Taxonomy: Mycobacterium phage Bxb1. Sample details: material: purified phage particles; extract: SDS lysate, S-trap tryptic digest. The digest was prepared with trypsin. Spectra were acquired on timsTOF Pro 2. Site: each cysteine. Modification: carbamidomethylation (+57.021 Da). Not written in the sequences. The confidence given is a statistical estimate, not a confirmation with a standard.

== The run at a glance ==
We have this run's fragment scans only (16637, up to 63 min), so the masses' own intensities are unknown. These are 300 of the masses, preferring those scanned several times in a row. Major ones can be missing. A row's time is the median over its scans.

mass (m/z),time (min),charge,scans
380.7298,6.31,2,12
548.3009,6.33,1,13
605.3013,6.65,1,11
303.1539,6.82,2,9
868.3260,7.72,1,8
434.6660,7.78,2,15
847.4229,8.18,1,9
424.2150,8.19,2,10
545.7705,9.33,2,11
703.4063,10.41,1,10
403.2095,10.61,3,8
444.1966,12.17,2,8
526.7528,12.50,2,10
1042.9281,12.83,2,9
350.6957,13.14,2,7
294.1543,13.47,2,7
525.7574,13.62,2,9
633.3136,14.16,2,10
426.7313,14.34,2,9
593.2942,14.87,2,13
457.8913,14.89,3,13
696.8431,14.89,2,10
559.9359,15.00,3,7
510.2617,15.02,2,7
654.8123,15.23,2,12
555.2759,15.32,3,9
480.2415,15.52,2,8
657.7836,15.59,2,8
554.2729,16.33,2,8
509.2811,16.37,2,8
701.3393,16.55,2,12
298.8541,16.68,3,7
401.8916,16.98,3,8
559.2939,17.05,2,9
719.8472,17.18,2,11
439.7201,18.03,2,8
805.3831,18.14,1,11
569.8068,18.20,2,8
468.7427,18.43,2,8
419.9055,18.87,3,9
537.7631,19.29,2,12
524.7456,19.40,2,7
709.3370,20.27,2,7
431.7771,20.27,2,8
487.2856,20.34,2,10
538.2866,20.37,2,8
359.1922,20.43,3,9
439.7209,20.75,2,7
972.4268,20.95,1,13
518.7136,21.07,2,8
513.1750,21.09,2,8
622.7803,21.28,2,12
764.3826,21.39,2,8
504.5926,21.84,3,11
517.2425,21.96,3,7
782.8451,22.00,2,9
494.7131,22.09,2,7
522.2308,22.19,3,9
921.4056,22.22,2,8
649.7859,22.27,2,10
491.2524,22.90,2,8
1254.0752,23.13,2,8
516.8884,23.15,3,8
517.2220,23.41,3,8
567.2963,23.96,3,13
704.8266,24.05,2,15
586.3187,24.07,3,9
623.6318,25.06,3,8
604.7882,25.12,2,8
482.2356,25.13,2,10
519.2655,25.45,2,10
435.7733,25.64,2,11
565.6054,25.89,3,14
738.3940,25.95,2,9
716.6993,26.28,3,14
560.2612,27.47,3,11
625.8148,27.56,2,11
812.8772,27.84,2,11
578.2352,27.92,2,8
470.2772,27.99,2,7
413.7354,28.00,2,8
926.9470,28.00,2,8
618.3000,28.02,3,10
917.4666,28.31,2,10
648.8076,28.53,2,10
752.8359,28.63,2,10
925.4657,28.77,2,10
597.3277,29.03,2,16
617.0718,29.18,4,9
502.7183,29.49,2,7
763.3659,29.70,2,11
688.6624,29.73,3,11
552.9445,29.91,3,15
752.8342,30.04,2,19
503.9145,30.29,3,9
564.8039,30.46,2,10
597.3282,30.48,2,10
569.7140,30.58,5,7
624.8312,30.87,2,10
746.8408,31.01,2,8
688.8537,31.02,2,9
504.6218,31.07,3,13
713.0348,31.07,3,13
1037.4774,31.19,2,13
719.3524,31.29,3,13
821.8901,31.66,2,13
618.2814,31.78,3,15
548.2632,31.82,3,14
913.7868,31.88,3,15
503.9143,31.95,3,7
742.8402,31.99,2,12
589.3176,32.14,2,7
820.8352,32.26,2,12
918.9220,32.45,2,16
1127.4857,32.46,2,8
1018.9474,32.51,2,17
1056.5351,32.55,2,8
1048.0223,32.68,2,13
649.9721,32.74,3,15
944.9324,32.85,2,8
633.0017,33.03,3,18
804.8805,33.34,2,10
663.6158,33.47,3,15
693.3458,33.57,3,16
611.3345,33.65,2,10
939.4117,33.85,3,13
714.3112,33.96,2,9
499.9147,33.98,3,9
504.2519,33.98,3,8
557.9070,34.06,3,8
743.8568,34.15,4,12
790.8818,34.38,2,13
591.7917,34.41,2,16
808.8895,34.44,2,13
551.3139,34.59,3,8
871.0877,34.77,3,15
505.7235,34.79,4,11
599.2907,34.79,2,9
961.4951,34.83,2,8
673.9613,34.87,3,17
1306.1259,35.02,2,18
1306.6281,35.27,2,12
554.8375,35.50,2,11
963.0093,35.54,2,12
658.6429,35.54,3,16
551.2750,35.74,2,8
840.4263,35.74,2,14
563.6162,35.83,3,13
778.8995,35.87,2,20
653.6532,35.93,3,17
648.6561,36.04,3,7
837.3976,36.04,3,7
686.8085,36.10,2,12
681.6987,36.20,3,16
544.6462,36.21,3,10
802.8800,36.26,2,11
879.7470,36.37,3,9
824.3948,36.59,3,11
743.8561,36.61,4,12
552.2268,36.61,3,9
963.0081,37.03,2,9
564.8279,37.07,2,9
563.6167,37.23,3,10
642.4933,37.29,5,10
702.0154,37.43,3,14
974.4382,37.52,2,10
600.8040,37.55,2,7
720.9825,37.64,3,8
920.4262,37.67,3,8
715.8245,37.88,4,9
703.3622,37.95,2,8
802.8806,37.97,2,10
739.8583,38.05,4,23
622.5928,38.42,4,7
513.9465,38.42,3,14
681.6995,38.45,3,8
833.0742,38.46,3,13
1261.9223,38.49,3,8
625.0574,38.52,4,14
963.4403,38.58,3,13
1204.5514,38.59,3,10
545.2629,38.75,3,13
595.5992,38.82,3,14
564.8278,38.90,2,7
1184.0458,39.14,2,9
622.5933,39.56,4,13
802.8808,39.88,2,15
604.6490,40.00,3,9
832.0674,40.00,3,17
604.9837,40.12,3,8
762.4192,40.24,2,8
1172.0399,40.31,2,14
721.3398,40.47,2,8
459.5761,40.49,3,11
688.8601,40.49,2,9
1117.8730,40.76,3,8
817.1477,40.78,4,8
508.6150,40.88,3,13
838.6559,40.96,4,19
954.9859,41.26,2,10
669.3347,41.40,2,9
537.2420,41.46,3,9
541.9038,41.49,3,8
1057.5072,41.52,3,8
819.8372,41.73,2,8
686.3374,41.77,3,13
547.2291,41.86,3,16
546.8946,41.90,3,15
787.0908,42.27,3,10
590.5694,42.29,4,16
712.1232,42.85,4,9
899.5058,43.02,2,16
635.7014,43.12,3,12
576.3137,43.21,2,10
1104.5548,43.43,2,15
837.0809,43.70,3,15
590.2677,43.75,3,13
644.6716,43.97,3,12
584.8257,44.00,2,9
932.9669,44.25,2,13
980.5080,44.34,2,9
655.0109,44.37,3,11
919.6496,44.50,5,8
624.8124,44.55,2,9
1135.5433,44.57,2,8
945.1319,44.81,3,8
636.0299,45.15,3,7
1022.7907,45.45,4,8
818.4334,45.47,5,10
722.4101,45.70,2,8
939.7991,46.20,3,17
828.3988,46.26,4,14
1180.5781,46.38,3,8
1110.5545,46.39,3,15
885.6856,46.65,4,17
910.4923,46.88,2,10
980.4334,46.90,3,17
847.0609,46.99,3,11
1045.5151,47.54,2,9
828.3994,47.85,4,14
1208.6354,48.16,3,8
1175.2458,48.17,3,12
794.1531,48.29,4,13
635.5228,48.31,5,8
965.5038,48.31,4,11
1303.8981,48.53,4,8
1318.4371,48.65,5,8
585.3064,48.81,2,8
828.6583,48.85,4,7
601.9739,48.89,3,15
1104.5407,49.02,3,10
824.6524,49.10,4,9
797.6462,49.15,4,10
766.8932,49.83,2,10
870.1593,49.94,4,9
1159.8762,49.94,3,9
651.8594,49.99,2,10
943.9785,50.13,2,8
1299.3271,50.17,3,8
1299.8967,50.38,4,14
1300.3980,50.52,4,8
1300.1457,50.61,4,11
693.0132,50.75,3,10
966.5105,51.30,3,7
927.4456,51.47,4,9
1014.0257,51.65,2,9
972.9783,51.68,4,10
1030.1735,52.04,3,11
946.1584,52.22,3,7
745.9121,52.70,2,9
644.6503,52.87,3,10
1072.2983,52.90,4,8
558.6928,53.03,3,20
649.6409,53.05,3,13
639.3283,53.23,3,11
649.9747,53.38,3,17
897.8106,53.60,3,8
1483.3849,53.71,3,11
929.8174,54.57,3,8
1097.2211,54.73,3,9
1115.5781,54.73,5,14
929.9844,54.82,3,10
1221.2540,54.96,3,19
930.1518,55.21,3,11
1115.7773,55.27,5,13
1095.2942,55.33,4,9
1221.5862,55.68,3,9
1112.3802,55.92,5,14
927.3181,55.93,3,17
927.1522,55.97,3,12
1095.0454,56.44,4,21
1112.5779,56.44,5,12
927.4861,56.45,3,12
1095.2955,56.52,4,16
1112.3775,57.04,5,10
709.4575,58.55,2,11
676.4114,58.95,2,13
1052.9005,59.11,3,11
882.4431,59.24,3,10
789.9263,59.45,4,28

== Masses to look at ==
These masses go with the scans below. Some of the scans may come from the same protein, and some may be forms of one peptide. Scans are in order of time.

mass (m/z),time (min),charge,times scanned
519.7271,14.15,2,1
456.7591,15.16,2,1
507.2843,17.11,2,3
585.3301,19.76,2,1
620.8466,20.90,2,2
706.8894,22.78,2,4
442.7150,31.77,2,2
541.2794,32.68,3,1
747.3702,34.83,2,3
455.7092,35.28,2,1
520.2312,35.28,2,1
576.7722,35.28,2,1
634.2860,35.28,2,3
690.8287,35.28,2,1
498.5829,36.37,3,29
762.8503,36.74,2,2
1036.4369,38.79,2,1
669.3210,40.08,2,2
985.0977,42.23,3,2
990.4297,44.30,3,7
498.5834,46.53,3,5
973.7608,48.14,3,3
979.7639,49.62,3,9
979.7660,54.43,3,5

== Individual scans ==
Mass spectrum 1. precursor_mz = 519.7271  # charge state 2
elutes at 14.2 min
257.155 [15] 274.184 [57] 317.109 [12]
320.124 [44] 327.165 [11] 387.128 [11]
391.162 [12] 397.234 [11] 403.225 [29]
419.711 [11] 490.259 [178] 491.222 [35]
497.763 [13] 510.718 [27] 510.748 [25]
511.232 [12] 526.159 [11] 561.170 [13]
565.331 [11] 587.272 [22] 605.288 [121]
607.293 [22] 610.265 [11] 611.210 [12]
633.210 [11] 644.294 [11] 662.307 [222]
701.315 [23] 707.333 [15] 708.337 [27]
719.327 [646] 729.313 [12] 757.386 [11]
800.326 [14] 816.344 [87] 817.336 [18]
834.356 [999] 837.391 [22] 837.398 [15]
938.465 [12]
Best hit: GFDGGDSEVR
Posterior probability: 99%
Peak labels: y2 274.184, y3 403.225, y4 490.259, y5 605.288, y6 662.307, y7 719.327, y8 834.356, y9^2 491.222, b3 320.124, y5-H2O 587.272, y6-H2O 644.294, y7-H2O 701.315, y8-H2O 816.344, y8-NH3 817.336, parent-H2O^2 510.718, internal GGDS 317.109

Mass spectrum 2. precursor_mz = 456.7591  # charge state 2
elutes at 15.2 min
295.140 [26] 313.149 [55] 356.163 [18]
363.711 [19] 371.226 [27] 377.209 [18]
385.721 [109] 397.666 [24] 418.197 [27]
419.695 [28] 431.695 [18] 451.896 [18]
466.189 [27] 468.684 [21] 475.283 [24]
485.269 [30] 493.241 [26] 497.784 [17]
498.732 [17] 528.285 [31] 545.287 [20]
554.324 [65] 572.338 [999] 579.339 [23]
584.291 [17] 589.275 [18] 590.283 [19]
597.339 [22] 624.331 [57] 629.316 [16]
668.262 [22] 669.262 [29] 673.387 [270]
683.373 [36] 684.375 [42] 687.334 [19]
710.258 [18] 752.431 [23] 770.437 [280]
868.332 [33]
Best hit: AAPTPSQLK
Posterior probability: 99%
Peak labels: y4 475.283, y5 572.338, y6 673.387, y7 770.437, y7^2 385.721, y3-NH3 371.226, y5-H2O 554.324, y7-H2O 752.431, y7-NH3^2 377.209, internal PSQ-H2O 295.140, internal PSQ 313.149, internal PTPSQL 624.331

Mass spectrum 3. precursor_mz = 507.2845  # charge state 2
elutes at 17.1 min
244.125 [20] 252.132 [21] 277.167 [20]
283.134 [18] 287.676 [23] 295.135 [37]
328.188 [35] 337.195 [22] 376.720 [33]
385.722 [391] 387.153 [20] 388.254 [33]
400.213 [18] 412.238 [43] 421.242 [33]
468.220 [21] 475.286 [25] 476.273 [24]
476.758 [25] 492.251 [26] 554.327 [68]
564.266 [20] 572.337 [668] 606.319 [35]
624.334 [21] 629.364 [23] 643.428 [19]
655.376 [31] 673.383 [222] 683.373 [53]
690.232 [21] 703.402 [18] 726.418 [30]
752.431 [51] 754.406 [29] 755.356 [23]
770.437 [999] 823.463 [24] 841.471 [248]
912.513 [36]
Compared with scan 2, this peptide measures about 101.05 Da heavier. The peaks in common include scan 2's y4, y5, y6, y7 and y7^2.
Best hit: TAAPTPSQLK
Posterior probability: 99%
Peak labels: y3 388.254, y4 475.286, y5 572.337, y6 673.383, y6^2 337.195, y7 770.437, y7^2 385.722, y8 841.471, y8^2 421.242, y9 912.513, b3 244.125, y5-H2O 554.327, y6-H2O 655.376, y6-H2O^2 328.188, y7-H2O 752.431, y7-H2O^2 376.720, y8-H2O 823.463, y8-H2O^2 412.238, internal PTPSQL 624.334

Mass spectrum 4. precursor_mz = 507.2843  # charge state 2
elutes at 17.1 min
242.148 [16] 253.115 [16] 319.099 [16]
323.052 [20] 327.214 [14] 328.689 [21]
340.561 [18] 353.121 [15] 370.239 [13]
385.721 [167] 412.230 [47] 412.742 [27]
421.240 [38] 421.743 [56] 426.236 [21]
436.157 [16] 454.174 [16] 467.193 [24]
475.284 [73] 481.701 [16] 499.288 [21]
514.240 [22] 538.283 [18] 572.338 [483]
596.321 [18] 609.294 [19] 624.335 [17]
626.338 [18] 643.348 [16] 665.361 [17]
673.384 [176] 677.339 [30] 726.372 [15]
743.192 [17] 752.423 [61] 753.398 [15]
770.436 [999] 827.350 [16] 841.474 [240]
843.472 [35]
The same precursor as scan 3 and at about the same time. Recurring here: scan 3's y4, y5, y6, y7, y7^2, y8 and y8^2.
Best hit: TAAPTPSQLK
Posterior probability: 99%
Peak labels: y4 475.284, y5 572.338, y6 673.384, y7 770.436, y7^2 385.721, y8 841.474, y8^2 421.240, y7-H2O 752.423, y8-H2O^2 412.230, internal QL 242.148, internal PTPSQL 624.335

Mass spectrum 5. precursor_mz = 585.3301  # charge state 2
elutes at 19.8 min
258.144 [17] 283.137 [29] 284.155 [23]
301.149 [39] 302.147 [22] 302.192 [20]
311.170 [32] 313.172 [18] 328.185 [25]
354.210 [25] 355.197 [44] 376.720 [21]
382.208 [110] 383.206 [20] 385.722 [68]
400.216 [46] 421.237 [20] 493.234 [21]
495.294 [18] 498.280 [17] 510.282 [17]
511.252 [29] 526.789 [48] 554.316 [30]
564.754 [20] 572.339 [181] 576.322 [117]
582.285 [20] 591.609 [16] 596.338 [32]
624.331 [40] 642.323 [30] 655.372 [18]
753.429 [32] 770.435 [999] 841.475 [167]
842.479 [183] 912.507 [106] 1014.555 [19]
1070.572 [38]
Relative to scan 3, this peptide measures about 156.09 Da heavier. Shared peaks include that scan's y5, y7, y7^2, y8, y8^2 and y9. Shifted by that mass: that scan's b3 to 400.216 (b5 here).
Best hit: VGTAAPTPSQLK
Posterior probability: 90%
Peak labels: y5 572.339, y7 770.435, y7^2 385.722, y8 841.475, y8^2 421.237, y9 912.507, y11 1070.572, b3 258.144, b5 400.216, y6-H2O 655.372, y6-H2O^2 328.185, y7-H2O^2 376.720, y10-H2O^2 498.280, y11-H2O^2 526.789, b4-H2O 311.170, b5-H2O 382.208, parent-H2O^2 576.322, internal GTAA 301.149, internal PTPSQL 624.331

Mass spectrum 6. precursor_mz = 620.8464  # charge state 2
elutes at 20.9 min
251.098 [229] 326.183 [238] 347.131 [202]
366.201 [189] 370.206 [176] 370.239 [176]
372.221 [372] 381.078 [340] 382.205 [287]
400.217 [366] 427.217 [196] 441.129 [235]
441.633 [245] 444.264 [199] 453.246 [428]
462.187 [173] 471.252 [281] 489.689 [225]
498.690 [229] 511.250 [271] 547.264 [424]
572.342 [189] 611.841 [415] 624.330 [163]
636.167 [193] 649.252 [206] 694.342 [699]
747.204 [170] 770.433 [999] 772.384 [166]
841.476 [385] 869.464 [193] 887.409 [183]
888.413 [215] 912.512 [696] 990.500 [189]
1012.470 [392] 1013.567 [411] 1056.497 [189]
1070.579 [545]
Compared with scan 5, the neutral mass is about 71.03 Da heavier. Shared peaks include scan 5's y5, y7, y8, y9 and y11. Moved by the same mass: scan 5's b5 to 471.252 (b6 here).
Best hit: AVGTAAPTPSQLK
Posterior probability: 99%
Peak labels: y5 572.342, y7 770.433, y8 841.476, y9 912.512, y10 1013.567, y11 1070.579, b5 400.217, b6 471.252, b5-H2O 382.205, b6-H2O 453.246, a5 372.221, parent-H2O^2 611.841, internal PTPSQ 511.250, internal PTPSQL 624.330

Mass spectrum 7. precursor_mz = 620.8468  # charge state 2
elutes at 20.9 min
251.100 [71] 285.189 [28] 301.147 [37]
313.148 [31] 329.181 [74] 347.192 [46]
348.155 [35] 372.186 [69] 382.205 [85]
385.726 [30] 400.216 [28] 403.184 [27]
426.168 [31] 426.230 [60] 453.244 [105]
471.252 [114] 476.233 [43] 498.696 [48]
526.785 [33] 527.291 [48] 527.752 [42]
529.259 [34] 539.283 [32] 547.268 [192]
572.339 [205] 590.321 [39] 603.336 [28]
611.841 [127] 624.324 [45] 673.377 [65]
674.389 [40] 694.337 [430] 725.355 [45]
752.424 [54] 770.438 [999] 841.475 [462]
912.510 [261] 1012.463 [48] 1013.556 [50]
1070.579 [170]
Same precursor as scan 6 and at about the same time. Recurring here: that scan's b5, b6, y5, y7, y8, y9, y10 and y11.
Best hit: AVGTAAPTPSQLK
Posterior probability: 99%
Peak labels: y5 572.339, y7 770.438, y7^2 385.726, y8 841.475, y9 912.510, y10 1013.556, y11 1070.579, b4 329.181, b5 400.216, b6 471.252, y7-H2O 752.424, y11-H2O^2 526.785, b5-H2O 382.205, b6-H2O 453.244, parent-H2O^2 611.841, internal GTAA 301.147, internal PSQ 313.148, internal PSQL 426.230

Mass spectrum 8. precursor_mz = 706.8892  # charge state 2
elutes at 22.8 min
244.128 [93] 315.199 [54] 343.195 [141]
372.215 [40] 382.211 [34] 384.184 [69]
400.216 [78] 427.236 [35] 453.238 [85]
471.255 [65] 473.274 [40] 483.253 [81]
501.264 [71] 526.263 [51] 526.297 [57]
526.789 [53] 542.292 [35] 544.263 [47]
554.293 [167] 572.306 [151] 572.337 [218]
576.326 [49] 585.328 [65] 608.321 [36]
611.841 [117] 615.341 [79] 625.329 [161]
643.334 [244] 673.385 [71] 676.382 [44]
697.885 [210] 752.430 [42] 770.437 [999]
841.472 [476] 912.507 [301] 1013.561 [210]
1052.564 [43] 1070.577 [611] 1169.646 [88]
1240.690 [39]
Compared with scan 7, the neutral mass is about 172.08 Da heavier. The peaks in common include scan 7's y5, y7, y8, y9, y10 and y11. Shifted by that mass: scan 7's b4 to 501.264 (b6 here), b5 to 572.306 (b7 here), b6 to 643.334 (b8 here).
Best hit: TAAVGTAAPTPSQLK
Posterior probability: 99%
Peak labels: y5 572.337, y6 673.385, y7 770.437, y8 841.472, y9 912.507, y10 1013.561, y11 1070.577, y12 1169.646, y12^2 585.328, y13 1240.690, b3 244.128, b4 343.195, b5 400.216, b6 501.264, b7 572.306, b8 643.334, y7-H2O 752.430, y11-H2O 1052.564, y11-H2O^2 526.789, y12-H2O^2 576.326, y13-H2O^2 611.841, b5-H2O 382.211, b6-H2O 483.253, b7-H2O 554.293, b8-H2O 625.329, a4 315.199, a8 615.341, parent-H2O^2 697.885

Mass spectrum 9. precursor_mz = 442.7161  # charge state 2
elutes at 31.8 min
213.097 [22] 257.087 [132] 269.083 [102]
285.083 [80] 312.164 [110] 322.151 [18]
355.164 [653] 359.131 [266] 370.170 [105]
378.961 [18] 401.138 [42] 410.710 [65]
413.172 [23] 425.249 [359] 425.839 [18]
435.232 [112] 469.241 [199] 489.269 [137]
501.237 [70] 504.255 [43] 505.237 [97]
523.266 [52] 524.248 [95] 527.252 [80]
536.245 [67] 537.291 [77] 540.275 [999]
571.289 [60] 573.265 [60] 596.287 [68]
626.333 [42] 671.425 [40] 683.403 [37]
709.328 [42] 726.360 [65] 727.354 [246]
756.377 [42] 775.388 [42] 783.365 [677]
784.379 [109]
Best hit: TGWDLVGH
Posterior probability: 99%
Peak labels: y2 213.097, y3 312.164, y4 425.249, y5 540.275, y6 726.360, b5 573.265, internal GWD 359.131

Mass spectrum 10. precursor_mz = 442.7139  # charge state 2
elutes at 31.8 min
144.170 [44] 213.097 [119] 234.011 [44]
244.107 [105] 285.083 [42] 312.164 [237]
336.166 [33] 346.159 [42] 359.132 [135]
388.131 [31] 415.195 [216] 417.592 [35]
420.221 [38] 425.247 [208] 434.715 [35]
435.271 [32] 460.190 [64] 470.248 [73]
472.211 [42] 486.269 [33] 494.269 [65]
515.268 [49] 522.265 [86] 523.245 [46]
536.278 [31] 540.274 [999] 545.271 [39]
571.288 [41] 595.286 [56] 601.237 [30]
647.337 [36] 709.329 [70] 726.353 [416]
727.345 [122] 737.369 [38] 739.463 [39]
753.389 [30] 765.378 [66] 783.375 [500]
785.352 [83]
Same precursor as scan 9 and at about the same time. Shared peaks include scan 9's y2, y3, y4, y5 and y6.
Best hit: TGWDLVGH
Posterior probability: 99%
Peak labels: y2 213.097, y3 312.164, y4 425.247, y5 540.274, y6 726.353, y7 783.375, y5-H2O 522.265, internal GW 244.107, internal GWD 359.132, internal WDL 415.195

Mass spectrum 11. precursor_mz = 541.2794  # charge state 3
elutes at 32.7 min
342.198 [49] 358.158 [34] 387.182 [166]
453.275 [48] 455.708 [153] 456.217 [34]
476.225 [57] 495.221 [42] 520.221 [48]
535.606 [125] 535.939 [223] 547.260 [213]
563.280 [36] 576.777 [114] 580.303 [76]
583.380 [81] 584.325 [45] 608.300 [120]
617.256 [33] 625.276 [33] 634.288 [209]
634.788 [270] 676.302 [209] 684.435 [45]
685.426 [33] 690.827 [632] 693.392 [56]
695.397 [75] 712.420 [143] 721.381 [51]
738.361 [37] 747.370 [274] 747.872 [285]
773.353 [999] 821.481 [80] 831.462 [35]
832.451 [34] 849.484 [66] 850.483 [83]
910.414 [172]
Best hit: KLIDLEHPEAWDR
Posterior probability: 99%
Peak labels: y3 476.225, y4 547.260, y5 676.302, y6 773.353, y6^2 387.182, y7 910.414, y7^2 455.708, y9^2 576.777, y10^2 634.288, y11^2 690.827, y12^2 747.370, b5 583.380, b6 712.420, b7 849.484, y10-H2O^2 625.276, y12-H2O^2 738.361, b4-NH3 453.275, b6-NH3 695.397, b7-H2O 831.462, b7-NH3 832.451, a7 821.481, parent-NH3^3 535.606, internal LID 342.198, internal DLE 358.158, internal DLEH 495.221, parent-NH3^3 iso1 535.939, y10^2 iso1 634.788, y12^2 iso1 747.872

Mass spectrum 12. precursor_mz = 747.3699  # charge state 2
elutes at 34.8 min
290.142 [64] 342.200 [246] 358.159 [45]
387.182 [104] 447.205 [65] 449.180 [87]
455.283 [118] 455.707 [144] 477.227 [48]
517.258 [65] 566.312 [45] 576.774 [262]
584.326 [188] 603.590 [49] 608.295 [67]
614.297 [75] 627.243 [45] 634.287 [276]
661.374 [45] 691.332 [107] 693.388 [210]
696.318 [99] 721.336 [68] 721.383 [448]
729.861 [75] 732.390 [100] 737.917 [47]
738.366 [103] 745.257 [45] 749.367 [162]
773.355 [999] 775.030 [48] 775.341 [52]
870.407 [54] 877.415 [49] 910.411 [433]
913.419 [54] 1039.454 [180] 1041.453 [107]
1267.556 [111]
Against scan 11, this peptide measures about 128.09 Da lighter. The peaks in common include that scan's y6, y6^2, y7, y7^2, y9^2 and y10^2. Shifted by that mass: that scan's b5 to 455.283 (b4 here), b6 to 584.326 (b5 here), b7 to 721.383 (b6 here).
Best hit: LIDLEHPEAWDR
Posterior probability: 99%
Peak labels: y2 290.142, y6 773.355, y6^2 387.182, y7 910.411, y7^2 455.707, y8 1039.454, y9^2 576.774, y10 1267.556, y10^2 634.287, b3 342.200, b4 455.283, b5 584.326, b6 721.383, y7-NH3^2 447.205, b5-H2O 566.312, a6 693.388, parent-H2O^2 738.366, internal DLE 358.159

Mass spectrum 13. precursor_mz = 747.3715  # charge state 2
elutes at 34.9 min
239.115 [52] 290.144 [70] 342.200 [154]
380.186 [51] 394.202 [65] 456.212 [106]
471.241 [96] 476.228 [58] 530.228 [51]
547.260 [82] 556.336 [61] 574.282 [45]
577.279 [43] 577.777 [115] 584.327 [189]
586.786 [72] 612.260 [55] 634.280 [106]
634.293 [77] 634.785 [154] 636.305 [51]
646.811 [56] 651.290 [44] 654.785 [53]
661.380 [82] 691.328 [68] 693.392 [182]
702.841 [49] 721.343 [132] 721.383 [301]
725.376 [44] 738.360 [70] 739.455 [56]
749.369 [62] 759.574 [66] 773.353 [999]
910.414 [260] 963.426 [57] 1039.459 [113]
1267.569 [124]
Same precursor as scan 12 and at about the same time. The peaks in common include that scan's b5, b6, y2, y6, y7, y8, y10 and y10^2.
Best hit: LIDLEHPEAWDR
Posterior probability: 99%
Peak labels: y2 290.144, y3 476.228, y4 547.260, y6 773.353, y7 910.414, y8 1039.459, y10 1267.569, y10^2 634.293, b3 342.200, b5 584.327, b6 721.383, y4-NH3 530.228, a5 556.336, a6 693.392, parent-H2O^2 738.360, internal IDLE 471.241

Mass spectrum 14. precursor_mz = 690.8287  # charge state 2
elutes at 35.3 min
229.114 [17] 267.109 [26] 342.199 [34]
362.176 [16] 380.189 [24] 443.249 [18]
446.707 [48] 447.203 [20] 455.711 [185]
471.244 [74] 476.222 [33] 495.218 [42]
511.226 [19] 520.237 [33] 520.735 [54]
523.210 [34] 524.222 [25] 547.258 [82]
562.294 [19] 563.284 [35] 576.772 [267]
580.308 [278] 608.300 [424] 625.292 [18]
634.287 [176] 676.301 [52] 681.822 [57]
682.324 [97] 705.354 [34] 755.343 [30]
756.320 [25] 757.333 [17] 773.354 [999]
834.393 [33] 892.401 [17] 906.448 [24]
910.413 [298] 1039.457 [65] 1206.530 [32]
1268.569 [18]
Against scan 12, this peptide measures about 113.08 Da lighter. The peaks in common include that scan's y6, y7, y7^2, y8, y9^2 and y10^2. Shifted by that mass: scan 12's b3 to 229.114 (b2 here), b4 to 342.199 (b3 here), b5 to 471.244 (b4 here), b6 to 608.300 (b5 here).
Best hit: IDLEHPEAWDR
Posterior probability: 99%
Peak labels: y3 476.222, y4 547.258, y5 676.301, y6 773.354, y7 910.413, y7^2 455.711, y8 1039.457, y8^2 520.237, y9^2 576.772, y10^2 634.287, b2 229.114, b3 342.199, b4 471.244, b5 608.300, b6 705.354, b7 834.393, b10 1206.530, y6-H2O 755.343, y6-NH3 756.320, y7-H2O 892.401, y7-H2O^2 446.707, y7-NH3^2 447.203, y8-H2O^2 511.226, a4 443.249, a5 580.308, parent-H2O^2 681.822, parent-NH3^2 682.324, internal EH 267.109, internal LEH 380.189, internal DLEH 495.218

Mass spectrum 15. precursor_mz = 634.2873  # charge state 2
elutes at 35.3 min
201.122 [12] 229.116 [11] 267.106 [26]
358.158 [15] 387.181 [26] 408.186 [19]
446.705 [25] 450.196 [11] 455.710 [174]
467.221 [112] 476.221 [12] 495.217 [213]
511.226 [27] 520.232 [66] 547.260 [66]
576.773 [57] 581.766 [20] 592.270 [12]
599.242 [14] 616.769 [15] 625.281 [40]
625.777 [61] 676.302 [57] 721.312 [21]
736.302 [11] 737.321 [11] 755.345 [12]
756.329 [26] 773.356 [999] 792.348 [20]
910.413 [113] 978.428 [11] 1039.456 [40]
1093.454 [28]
Relative to scan 14, the neutral mass is about 113.08 Da lighter. Recurring here: scan 14's y4, y5, y6, y7, y7^2, y8, y8^2 and y9^2. Shifted by that mass: scan 14's b3 to 229.116 (b2 here), b4 to 358.158 (b3 here), b5 to 495.217 (b4 here), b6 to 592.270 (b5 here), b7 to 721.312 (b6 here).
Best hit: DLEHPEAWDR
Posterior probability: 99%
Peak labels: y3 476.221, y4 547.260, y5 676.302, y6 773.356, y6^2 387.181, y7 910.413, y7^2 455.710, y8 1039.456, y8^2 520.232, y9^2 576.773, b2 229.116, b3 358.158, b4 495.217, b5 592.270, b6 721.312, b7 792.348, b8 978.428, b9 1093.454, y6-H2O 755.345, y6-NH3 756.329, y7-H2O^2 446.705, y8-H2O^2 511.226, a2 201.122, a4 467.221, parent-H2O^2 625.281, parent-NH3^2 625.777, internal EH 267.106, internal PEAWD 599.242

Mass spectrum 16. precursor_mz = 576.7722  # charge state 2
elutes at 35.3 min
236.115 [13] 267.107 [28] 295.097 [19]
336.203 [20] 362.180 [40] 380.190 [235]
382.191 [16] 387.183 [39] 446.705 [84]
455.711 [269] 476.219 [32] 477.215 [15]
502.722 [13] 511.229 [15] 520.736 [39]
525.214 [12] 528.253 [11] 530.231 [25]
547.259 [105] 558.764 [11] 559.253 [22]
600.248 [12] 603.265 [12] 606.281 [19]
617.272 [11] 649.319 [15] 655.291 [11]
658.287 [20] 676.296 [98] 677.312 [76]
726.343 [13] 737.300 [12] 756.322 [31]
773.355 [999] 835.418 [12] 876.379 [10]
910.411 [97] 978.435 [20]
Against scan 15, the neutral mass is about 115.03 Da lighter. The peaks in common include scan 15's y3, y4, y5, y6, y6^2, y7 and y7^2. Shifted by that mass: scan 15's b4 to 380.190 (b3 here), b6 to 606.281 (b5 here), b7 to 677.312 (b6 here), b9 to 978.435 (b8 here).
Best hit: LEHPEAWDR
Posterior probability: 99%
Peak labels: y3 476.219, y4 547.259, y5 676.296, y6 773.355, y6^2 387.183, y7 910.411, y7^2 455.711, b3 380.190, b5 606.281, b6 677.312, b8 978.435, y4-NH3 530.231, y5-H2O 658.287, y6-NH3 756.322, y7-H2O^2 446.705, y8-H2O^2 511.229, b3-H2O 362.180, internal EH 267.107

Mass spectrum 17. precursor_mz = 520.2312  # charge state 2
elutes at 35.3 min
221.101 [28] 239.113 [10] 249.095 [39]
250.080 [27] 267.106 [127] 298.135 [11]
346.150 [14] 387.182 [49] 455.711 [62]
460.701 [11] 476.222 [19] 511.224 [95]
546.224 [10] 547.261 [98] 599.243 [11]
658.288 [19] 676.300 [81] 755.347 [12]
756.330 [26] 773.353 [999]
Relative to scan 16, this peptide measures about 113.08 Da lighter. Shared peaks include that scan's y3, y4, y5, y6, y6^2 and y7^2. Moved by the same mass: scan 16's b3 to 267.106 (b2 here).
Best hit: EHPEAWDR
Posterior probability: 99%
Peak labels: y3 476.222, y4 547.261, y5 676.300, y6 773.353, y6^2 387.182, y7^2 455.711, b2 267.106, y5-H2O 658.288, y6-H2O 755.347, y6-NH3 756.330, b2-H2O 249.095, b3-H2O 346.150, b5-H2O 546.224, a2 239.113, parent-H2O^2 511.224, internal PEAWD 599.243

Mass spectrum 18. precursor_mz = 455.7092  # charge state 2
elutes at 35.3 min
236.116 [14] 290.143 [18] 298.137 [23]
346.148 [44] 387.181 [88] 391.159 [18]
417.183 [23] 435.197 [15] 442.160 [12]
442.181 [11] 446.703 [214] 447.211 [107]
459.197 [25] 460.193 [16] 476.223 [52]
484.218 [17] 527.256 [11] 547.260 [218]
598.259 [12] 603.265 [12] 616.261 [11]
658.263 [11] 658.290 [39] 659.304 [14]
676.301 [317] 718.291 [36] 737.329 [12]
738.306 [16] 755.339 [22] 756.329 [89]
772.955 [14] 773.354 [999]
Compared with scan 17, this peptide measures about 129.04 Da lighter. Recurring here: that scan's y3, y4, y5, y6 and y6^2.
Best hit: HPEAWDR
Posterior probability: 99%
Peak labels: y2 290.143, y3 476.223, y4 547.260, y5 676.301, y6 773.354, y6^2 387.181, b4 435.197, y3-NH3 459.197, y5-H2O 658.290, y6-H2O 755.339, y6-NH3 756.329, b3-H2O 346.148, b4-H2O 417.183, b5-H2O 603.265, b6-H2O 718.291, parent-H2O^2 446.703, internal PEA 298.137, internal PEAW 484.218

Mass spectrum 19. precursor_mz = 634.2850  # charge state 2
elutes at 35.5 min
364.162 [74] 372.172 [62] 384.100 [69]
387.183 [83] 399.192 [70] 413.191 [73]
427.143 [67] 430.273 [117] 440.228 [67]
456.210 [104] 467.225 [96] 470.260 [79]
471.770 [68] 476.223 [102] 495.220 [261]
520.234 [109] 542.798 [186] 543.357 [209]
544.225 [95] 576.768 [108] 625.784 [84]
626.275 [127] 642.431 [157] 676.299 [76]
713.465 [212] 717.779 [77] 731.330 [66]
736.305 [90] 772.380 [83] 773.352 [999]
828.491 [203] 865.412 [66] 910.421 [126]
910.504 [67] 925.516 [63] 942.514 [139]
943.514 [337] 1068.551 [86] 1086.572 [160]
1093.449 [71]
The same precursor as scan 15 and at about the same time. Recurring here: that scan's b9, y3, y5, y6, y6^2, y7, y8^2 and y9^2.
Best hit: DLEHPEAWDR
Posterior probability: 99%
Peak labels: y3 476.223, y5 676.299, y6 773.352, y6^2 387.183, y7 910.421, y8^2 520.234, y9^2 576.768, b4 495.220, b9 1093.449, a4 467.225, parent-NH3^2 625.784, internal EHP 364.162

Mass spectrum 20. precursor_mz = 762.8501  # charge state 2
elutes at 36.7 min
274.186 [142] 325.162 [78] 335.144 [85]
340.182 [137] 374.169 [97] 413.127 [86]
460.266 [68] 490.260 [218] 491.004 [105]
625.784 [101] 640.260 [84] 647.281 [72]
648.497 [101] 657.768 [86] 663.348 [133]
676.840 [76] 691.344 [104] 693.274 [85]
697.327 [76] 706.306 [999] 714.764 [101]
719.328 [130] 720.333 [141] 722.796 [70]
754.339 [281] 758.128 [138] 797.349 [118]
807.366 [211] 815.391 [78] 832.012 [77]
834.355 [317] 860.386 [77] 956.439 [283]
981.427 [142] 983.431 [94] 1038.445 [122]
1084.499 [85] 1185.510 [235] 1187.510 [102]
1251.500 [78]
Against scan 1, this peptide measures about 486.25 Da heavier. Recurring here: scan 1's y2, y4, y7 and y8.
Best hit: LPEFGFDGGDSEVR
Posterior probability: 99%
Peak labels: y2 274.186, y4 490.260, y7 719.328, y8 834.355, y9 981.427, y10 1038.445, y11 1185.510, y13^2 706.306, b3 340.182, b6 691.344, b12 1251.500, a6 663.348, parent-NH3^2 754.339, internal PEF 374.169

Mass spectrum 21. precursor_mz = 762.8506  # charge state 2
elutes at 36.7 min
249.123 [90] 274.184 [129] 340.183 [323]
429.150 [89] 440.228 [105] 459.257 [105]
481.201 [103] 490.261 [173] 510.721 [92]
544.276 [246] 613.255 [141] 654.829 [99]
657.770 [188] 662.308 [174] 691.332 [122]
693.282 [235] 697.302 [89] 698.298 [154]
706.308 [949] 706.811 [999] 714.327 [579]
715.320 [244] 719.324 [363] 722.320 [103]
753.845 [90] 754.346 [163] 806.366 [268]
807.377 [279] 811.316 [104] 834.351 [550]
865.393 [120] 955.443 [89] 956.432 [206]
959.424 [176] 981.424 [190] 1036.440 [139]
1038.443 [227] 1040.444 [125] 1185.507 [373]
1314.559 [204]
The same precursor as scan 20 and at about the same time. The peaks in common include scan 20's y2, y4, y7, y8, y9, y10, y11 and y13^2.
Best hit: LPEFGFDGGDSEVR
Posterior probability: 99%
Peak labels: y2 274.184, y4 490.261, y6 662.308, y7 719.324, y8 834.351, y9 981.424, y10 1038.443, y11 1185.507, y12 1314.559, y12^2 657.770, y13^2 706.308, b3 340.183, b5 544.276, b6 691.332, b7 806.366, y10-H2O^2 510.721, y13-H2O^2 697.302, parent-H2O^2 753.845, parent-NH3^2 754.346, internal EFGF 481.201, internal PEFGFD 693.282, y13^2 iso1 706.811

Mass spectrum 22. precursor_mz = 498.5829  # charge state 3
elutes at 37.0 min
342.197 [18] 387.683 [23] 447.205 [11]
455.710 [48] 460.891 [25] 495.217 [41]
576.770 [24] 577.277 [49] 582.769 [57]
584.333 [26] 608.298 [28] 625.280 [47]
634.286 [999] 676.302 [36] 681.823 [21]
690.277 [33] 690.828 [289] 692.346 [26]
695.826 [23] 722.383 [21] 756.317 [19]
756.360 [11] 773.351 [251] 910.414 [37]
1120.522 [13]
Same neutral mass as scan 13, at another charge, but 2 min later. Recurring here: that scan's b3, b5, y6, y7 and y10^2.
Best hit: LIDLEHPEAWDR
Posterior probability: 99%
Peak labels: y5 676.302, y6 773.351, y7 910.414, y7^2 455.710, y9^2 576.770, y10^2 634.286, y11^2 690.828, y11^3 460.891, b3 342.197, b5 584.333, y10-H2O^2 625.280, y11-H2O^2 681.823, internal DLEH 495.217

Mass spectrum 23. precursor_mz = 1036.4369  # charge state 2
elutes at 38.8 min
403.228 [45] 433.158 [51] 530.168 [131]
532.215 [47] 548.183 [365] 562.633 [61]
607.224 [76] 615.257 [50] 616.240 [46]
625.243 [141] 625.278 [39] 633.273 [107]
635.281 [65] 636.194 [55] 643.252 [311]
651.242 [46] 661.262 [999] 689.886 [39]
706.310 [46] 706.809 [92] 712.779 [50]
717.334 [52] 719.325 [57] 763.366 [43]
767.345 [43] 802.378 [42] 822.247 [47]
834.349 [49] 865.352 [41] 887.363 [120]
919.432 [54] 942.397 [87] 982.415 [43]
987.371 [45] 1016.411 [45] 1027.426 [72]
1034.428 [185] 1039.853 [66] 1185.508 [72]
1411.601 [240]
Compared with scan 21, the neutral mass is about 547.17 Da heavier. Recurring here: scan 21's y7, y8, y11 and y13^2. Moved by the same mass: scan 21's b3 to 887.363 (b8 here).
Best hit: TSEDDLPEFGFDGGDSEVR
Posterior probability: 99%
Peak labels: y3 403.228, y7 719.325, y8 834.349, y11 1185.508, y13 1411.601, y13^2 706.310, y17^2 942.397, b4 433.158, b5 548.183, b6 661.262, b8 887.363, b9 1034.428, b5-H2O 530.168, b6-H2O 643.252, b9-H2O 1016.411, a6 633.273, parent-H2O^2 1027.426

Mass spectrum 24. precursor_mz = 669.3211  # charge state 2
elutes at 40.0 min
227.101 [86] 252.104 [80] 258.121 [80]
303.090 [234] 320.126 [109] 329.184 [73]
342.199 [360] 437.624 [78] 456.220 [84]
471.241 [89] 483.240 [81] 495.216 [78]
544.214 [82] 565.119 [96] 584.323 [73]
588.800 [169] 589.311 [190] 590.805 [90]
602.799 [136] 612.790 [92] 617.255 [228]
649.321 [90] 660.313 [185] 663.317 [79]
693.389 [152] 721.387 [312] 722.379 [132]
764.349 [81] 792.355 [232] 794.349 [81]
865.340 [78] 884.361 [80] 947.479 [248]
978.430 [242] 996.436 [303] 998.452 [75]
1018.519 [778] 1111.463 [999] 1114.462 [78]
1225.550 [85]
Compared with scan 12, this peptide measures about 156.10 Da lighter. Recurring here: scan 12's b3, b5 and b6. Shifted by that mass: scan 12's y6 to 617.255 (y5 here), y10 to 1111.463 (y9 here).
Best hit: LIDLEHPEAWD
Posterior probability: 99%
Peak labels: y2 320.126, y5 617.255, y8 996.436, y9 1111.463, b3 342.199, b5 584.323, b6 721.387, b8 947.479, b9 1018.519, b10^2 602.799, y7-H2O 865.340, y8-H2O 978.430, a6 693.389, parent-H2O^2 660.313, internal PE 227.101, internal AW 258.121, internal IDLE 471.241, internal DLEH 495.216

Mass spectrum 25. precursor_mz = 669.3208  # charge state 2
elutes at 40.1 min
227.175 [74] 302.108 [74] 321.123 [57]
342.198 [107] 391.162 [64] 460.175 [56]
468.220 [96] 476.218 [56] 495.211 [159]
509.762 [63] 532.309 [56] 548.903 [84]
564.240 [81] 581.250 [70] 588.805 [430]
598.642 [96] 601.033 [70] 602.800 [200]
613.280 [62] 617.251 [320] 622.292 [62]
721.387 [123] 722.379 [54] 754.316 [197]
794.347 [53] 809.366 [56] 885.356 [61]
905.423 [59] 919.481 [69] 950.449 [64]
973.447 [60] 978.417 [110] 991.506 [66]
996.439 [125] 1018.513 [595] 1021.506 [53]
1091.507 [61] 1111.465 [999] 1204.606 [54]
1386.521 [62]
Same precursor as scan 24 and at about the same time. Shared peaks include scan 24's b3, b6, b9, b10^2, y5, y8 and y9.
Best hit: LIDLEHPEAWD
Posterior probability: 99%
Peak labels: y3 391.162, y5 617.251, y6 754.316, y8 996.439, y9 1111.465, b2 227.175, b3 342.198, b6 721.387, b9 1018.513, b9^2 509.762, b10 1204.606, b10^2 602.800, y2-H2O 302.108, y8-H2O 978.417

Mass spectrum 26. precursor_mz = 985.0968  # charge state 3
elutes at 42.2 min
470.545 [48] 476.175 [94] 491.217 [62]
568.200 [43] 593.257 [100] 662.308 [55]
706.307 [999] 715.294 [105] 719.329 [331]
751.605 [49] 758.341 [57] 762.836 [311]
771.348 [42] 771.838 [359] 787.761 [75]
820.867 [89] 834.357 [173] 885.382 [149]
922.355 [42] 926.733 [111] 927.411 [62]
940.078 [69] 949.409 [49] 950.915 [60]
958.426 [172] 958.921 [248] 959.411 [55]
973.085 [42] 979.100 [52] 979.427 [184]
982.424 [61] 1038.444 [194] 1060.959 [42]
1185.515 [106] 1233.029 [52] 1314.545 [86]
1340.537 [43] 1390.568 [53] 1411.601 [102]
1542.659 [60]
Best hit: TGW(ox)DLVGHTSEDDLPEFGFDGGDSEVR
Posterior probability: 35%
Peak labels: y6 662.308, y7 719.329, y8 834.357, y9^2 491.217, y10 1038.444, y11 1185.515, y11^2 593.257, y13 1411.601, y13^2 706.307, b4 476.175, b12 1314.545, b13^2 715.294, b14 1542.659, b14^2 771.838, b17^2 958.426, b25^2 1340.537, b14-H2O^2 762.836, b17-H2O^2 949.409, parent-H2O^3 979.100, parent-NH3^3 979.427, b17^2 iso1 958.921

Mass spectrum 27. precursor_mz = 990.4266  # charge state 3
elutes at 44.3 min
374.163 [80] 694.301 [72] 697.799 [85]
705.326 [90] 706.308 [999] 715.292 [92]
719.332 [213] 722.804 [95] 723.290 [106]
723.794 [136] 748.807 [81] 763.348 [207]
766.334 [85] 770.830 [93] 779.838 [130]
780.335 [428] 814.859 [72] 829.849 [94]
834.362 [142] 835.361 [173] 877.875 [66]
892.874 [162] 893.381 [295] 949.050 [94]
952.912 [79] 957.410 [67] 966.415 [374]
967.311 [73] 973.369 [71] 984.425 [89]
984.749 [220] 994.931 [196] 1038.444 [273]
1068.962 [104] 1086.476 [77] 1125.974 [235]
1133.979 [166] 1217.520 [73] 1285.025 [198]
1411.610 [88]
Best hit: TGW(diox)DLVGHTSEDDLPEFGFDGGDSEVR
Posterior probability: 35%
Peak labels: y7 719.332, y8 834.362, y10 1038.444, y13 1411.610, y13^2 706.308, y16^2 877.875, b10 1086.476, b13^2 723.290, b14^2 779.838, b16^2 892.874, b17^2 966.415, b18^2 994.931, b20^2 1125.974, y13-NH3^2 697.799, b14-H2O^2 770.830, b17-H2O^2 957.410, parent-H2O^3 984.425, parent-NH3^3 984.749, b13^2 iso1 723.794, b16^2 iso1 893.381

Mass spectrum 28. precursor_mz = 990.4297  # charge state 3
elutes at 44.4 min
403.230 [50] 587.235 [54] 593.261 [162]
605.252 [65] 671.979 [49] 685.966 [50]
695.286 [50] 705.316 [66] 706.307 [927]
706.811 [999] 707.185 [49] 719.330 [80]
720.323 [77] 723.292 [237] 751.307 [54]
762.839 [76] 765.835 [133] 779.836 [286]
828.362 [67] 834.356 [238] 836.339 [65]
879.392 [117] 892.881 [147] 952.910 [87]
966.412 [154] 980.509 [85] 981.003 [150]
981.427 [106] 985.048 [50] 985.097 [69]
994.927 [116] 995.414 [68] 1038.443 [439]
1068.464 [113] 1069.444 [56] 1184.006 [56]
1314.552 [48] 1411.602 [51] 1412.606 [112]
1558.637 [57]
Best hit: TGW(diox)DLVGHTSEDDLPEFGFDGGDSEVR
Posterior probability: 35%
Peak labels: y3 403.230, y7 719.330, y8 834.356, y9 981.427, y10 1038.443, y11^2 593.261, y12 1314.552, y13 1411.602, y13^2 706.307, y14^2 762.839, b5 605.252, b13^2 723.292, b14^2 779.836, b15^2 828.362, b16^2 892.881, b17^2 966.412, b18^2 994.927, b19^2 1068.464, b5-H2O 587.235, y13^2 iso1 706.811

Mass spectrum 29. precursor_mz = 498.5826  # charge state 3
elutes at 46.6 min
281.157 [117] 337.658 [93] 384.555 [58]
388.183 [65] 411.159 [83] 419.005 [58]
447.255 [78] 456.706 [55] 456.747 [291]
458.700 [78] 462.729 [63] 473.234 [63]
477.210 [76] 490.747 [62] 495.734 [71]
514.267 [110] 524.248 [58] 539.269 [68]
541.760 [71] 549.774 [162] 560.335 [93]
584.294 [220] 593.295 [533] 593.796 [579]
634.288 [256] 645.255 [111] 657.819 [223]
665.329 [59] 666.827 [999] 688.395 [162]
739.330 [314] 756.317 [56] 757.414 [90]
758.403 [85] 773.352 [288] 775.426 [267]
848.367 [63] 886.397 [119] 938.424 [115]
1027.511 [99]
Best hit: LIDLEHPEAWDR
Posterior probability: 60%
Peak labels: y6 773.352, y10^2 634.288, y6-NH3 756.317, b10-H2O^2 593.796

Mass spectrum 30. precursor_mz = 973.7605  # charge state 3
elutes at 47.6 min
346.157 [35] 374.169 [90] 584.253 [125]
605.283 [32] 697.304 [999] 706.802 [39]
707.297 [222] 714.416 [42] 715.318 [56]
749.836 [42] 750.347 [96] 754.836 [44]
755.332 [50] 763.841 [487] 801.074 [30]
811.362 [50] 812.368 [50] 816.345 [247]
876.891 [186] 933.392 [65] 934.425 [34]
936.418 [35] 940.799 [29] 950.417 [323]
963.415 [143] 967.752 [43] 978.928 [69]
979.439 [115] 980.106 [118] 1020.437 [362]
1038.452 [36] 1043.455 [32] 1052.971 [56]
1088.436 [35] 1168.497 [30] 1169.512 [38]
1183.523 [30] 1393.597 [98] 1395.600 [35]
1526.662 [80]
Best hit: TGWDLVGHTSEDDLPEFGFD(-h2o)GGDSEVR
Posterior probability: 30%
Peak labels: y5 605.283, y8 816.345, y9 963.415, y10 1020.437, y11^2 584.253, y13 1393.597, y13^2 697.304, y15^2 811.362, y17^2 933.392, b11 1183.523, b13^2 707.297, b14 1526.662, b14^2 763.841, b15^2 812.368, b16^2 876.891, b17^2 950.417, b18^2 978.928, b13-H2O 1395.600, b14-H2O^2 754.836, b19-H2O^2 1043.455, parent-H2O^3 967.752, internal PEF 374.169, b14-H2O^2 iso1 755.332

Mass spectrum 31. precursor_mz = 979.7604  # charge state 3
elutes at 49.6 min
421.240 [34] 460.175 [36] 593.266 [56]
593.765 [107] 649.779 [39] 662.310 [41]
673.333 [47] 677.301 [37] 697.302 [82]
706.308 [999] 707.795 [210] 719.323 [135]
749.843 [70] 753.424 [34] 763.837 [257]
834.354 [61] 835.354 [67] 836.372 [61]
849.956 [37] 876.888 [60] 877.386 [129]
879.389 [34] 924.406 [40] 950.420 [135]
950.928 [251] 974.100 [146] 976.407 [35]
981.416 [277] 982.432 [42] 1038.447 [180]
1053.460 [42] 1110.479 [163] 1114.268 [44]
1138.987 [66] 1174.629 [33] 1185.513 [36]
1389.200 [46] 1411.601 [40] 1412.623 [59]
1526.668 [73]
Relative to scan 23, this peptide measures about 865.40 Da heavier. Recurring here: that scan's y7, y8, y11, y13 and y13^2. Moved by the same mass: scan 23's b6 to 1526.668 (b14 here).
Best hit: TGWDLVGHTSEDDLPEFGFDGGDSEVR
Posterior probability: 90%
Peak labels: y6 662.310, y7 719.323, y8 834.354, y9 981.416, y10 1038.447, y11 1185.513, y11^2 593.266, y13 1411.601, y13^2 706.308, b4 460.175, b12^2 649.779, b14 1526.668, b14^2 763.837, b16^2 876.888, b17^2 950.420, y13-H2O^2 697.302, parent-NH3^3 974.100, b17^2 iso1 950.928

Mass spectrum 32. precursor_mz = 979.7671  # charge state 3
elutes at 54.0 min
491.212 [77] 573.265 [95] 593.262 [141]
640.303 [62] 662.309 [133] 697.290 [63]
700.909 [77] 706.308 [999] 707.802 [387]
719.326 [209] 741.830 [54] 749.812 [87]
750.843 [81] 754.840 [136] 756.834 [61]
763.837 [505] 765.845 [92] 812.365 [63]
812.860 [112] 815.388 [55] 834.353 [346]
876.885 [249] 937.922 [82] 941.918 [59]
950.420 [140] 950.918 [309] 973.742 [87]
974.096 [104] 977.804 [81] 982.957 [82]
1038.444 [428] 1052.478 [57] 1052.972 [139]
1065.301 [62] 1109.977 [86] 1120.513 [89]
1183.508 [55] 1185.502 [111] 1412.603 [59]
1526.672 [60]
The same precursor as scan 31, but 4 min later. Shared peaks include scan 31's b17^2, y6, y7, y8, y10, y11, y11^2 and y13^2.
Best hit: TGWDLVGHTSEDDLPEFGFDGGDSEVR
Posterior probability: 90%
Peak labels: y6 662.309, y7 719.326, y8 834.353, y9^2 491.212, y10 1038.444, y11 1185.502, y11^2 593.262, y13^2 706.308, b5 573.265, b14 1526.672, b14^2 763.837, b15^2 812.365, b16^2 876.885, b17^2 950.420, b20^2 1109.977, b14-H2O^2 754.840, parent-NH3^3 974.096, b15^2 iso1 812.860, b17^2 iso1 950.918

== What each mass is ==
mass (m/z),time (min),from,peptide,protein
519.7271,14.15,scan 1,GFDGGDSEVR,Major tail protein (Q9B0A2)
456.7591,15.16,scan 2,AAPTPSQLK,Major tail protein (Q9B0A2)
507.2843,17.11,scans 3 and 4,TAAPTPSQLK,Major tail protein (Q9B0A2)
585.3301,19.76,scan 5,VGTAAPTPSQLK,Major tail protein (Q9B0A2)
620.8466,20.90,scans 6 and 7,AVGTAAPTPSQLK,Major tail protein (Q9B0A2)
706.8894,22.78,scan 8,TAAVGTAAPTPSQLK,Major tail protein (Q9B0A2)
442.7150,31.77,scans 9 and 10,TGWDLVGH,Major tail protein (Q9B0A2)
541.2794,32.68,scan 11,KLIDLEHPEAWDR,Major tail protein (Q9B0A2)
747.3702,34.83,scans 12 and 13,LIDLEHPEAWDR,Major tail protein (Q9B0A2)
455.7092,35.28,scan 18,HPEAWDR,Major tail protein (Q9B0A2)
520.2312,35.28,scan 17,EHPEAWDR,Major tail protein (Q9B0A2)
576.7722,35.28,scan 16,LEHPEAWDR,Major tail protein (Q9B0A2)
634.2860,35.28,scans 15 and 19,DLEHPEAWDR,Major tail protein (Q9B0A2)
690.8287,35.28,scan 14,IDLEHPEAWDR,Major tail protein (Q9B0A2)
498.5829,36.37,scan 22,LIDLEHPEAWDR,Major tail protein (Q9B0A2)
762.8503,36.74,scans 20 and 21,LPEFGFDGGDSEVR,Major tail protein (Q9B0A2)
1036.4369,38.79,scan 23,TSEDDLPEFGFDGGDSEVR,Major tail protein (Q9B0A2)
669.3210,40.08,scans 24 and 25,LIDLEHPEAWD,Major tail protein (Q9B0A2)
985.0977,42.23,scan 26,TGW(ox)DLVGHTSEDDLPEFGFDGGDSEVR (only a guess),"Major tail protein (Q9B0A2), if the peptide is right"
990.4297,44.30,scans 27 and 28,TGW(diox)DLVGHTSEDDLPEFGFDGGDSEVR (only a guess),"Major tail protein (Q9B0A2), if the peptide is right"
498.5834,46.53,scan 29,LIDLEHPEAWDR (uncertain),"Major tail protein (Q9B0A2), if the peptide is right"
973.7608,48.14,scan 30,TGWDLVGHTSEDDLPEFGFD(-h2o)GGDSEVR (only a guess),"Major tail protein (Q9B0A2), if the peptide is right"
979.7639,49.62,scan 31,TGWDLVGHTSEDDLPEFGFDGGDSEVR,Major tail protein (Q9B0A2)
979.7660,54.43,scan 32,TGWDLVGHTSEDDLPEFGFDGGDSEVR,Major tail protein (Q9B0A2)

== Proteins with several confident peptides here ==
- Scans 1, 2, 3, 4, 5, 6, 7, 8, 9, 10, 11, 12, 13, 14, 15, 16, 17, 18, 19, 20, 21, 22, 23, 24, 25, 31 and 32: 18 peptides of Major tail protein (19, Q9B0A2). These scans cover residues 18-71 of its 283 residues. Scans 26, 27, 28, 29 and 30 may belong here too.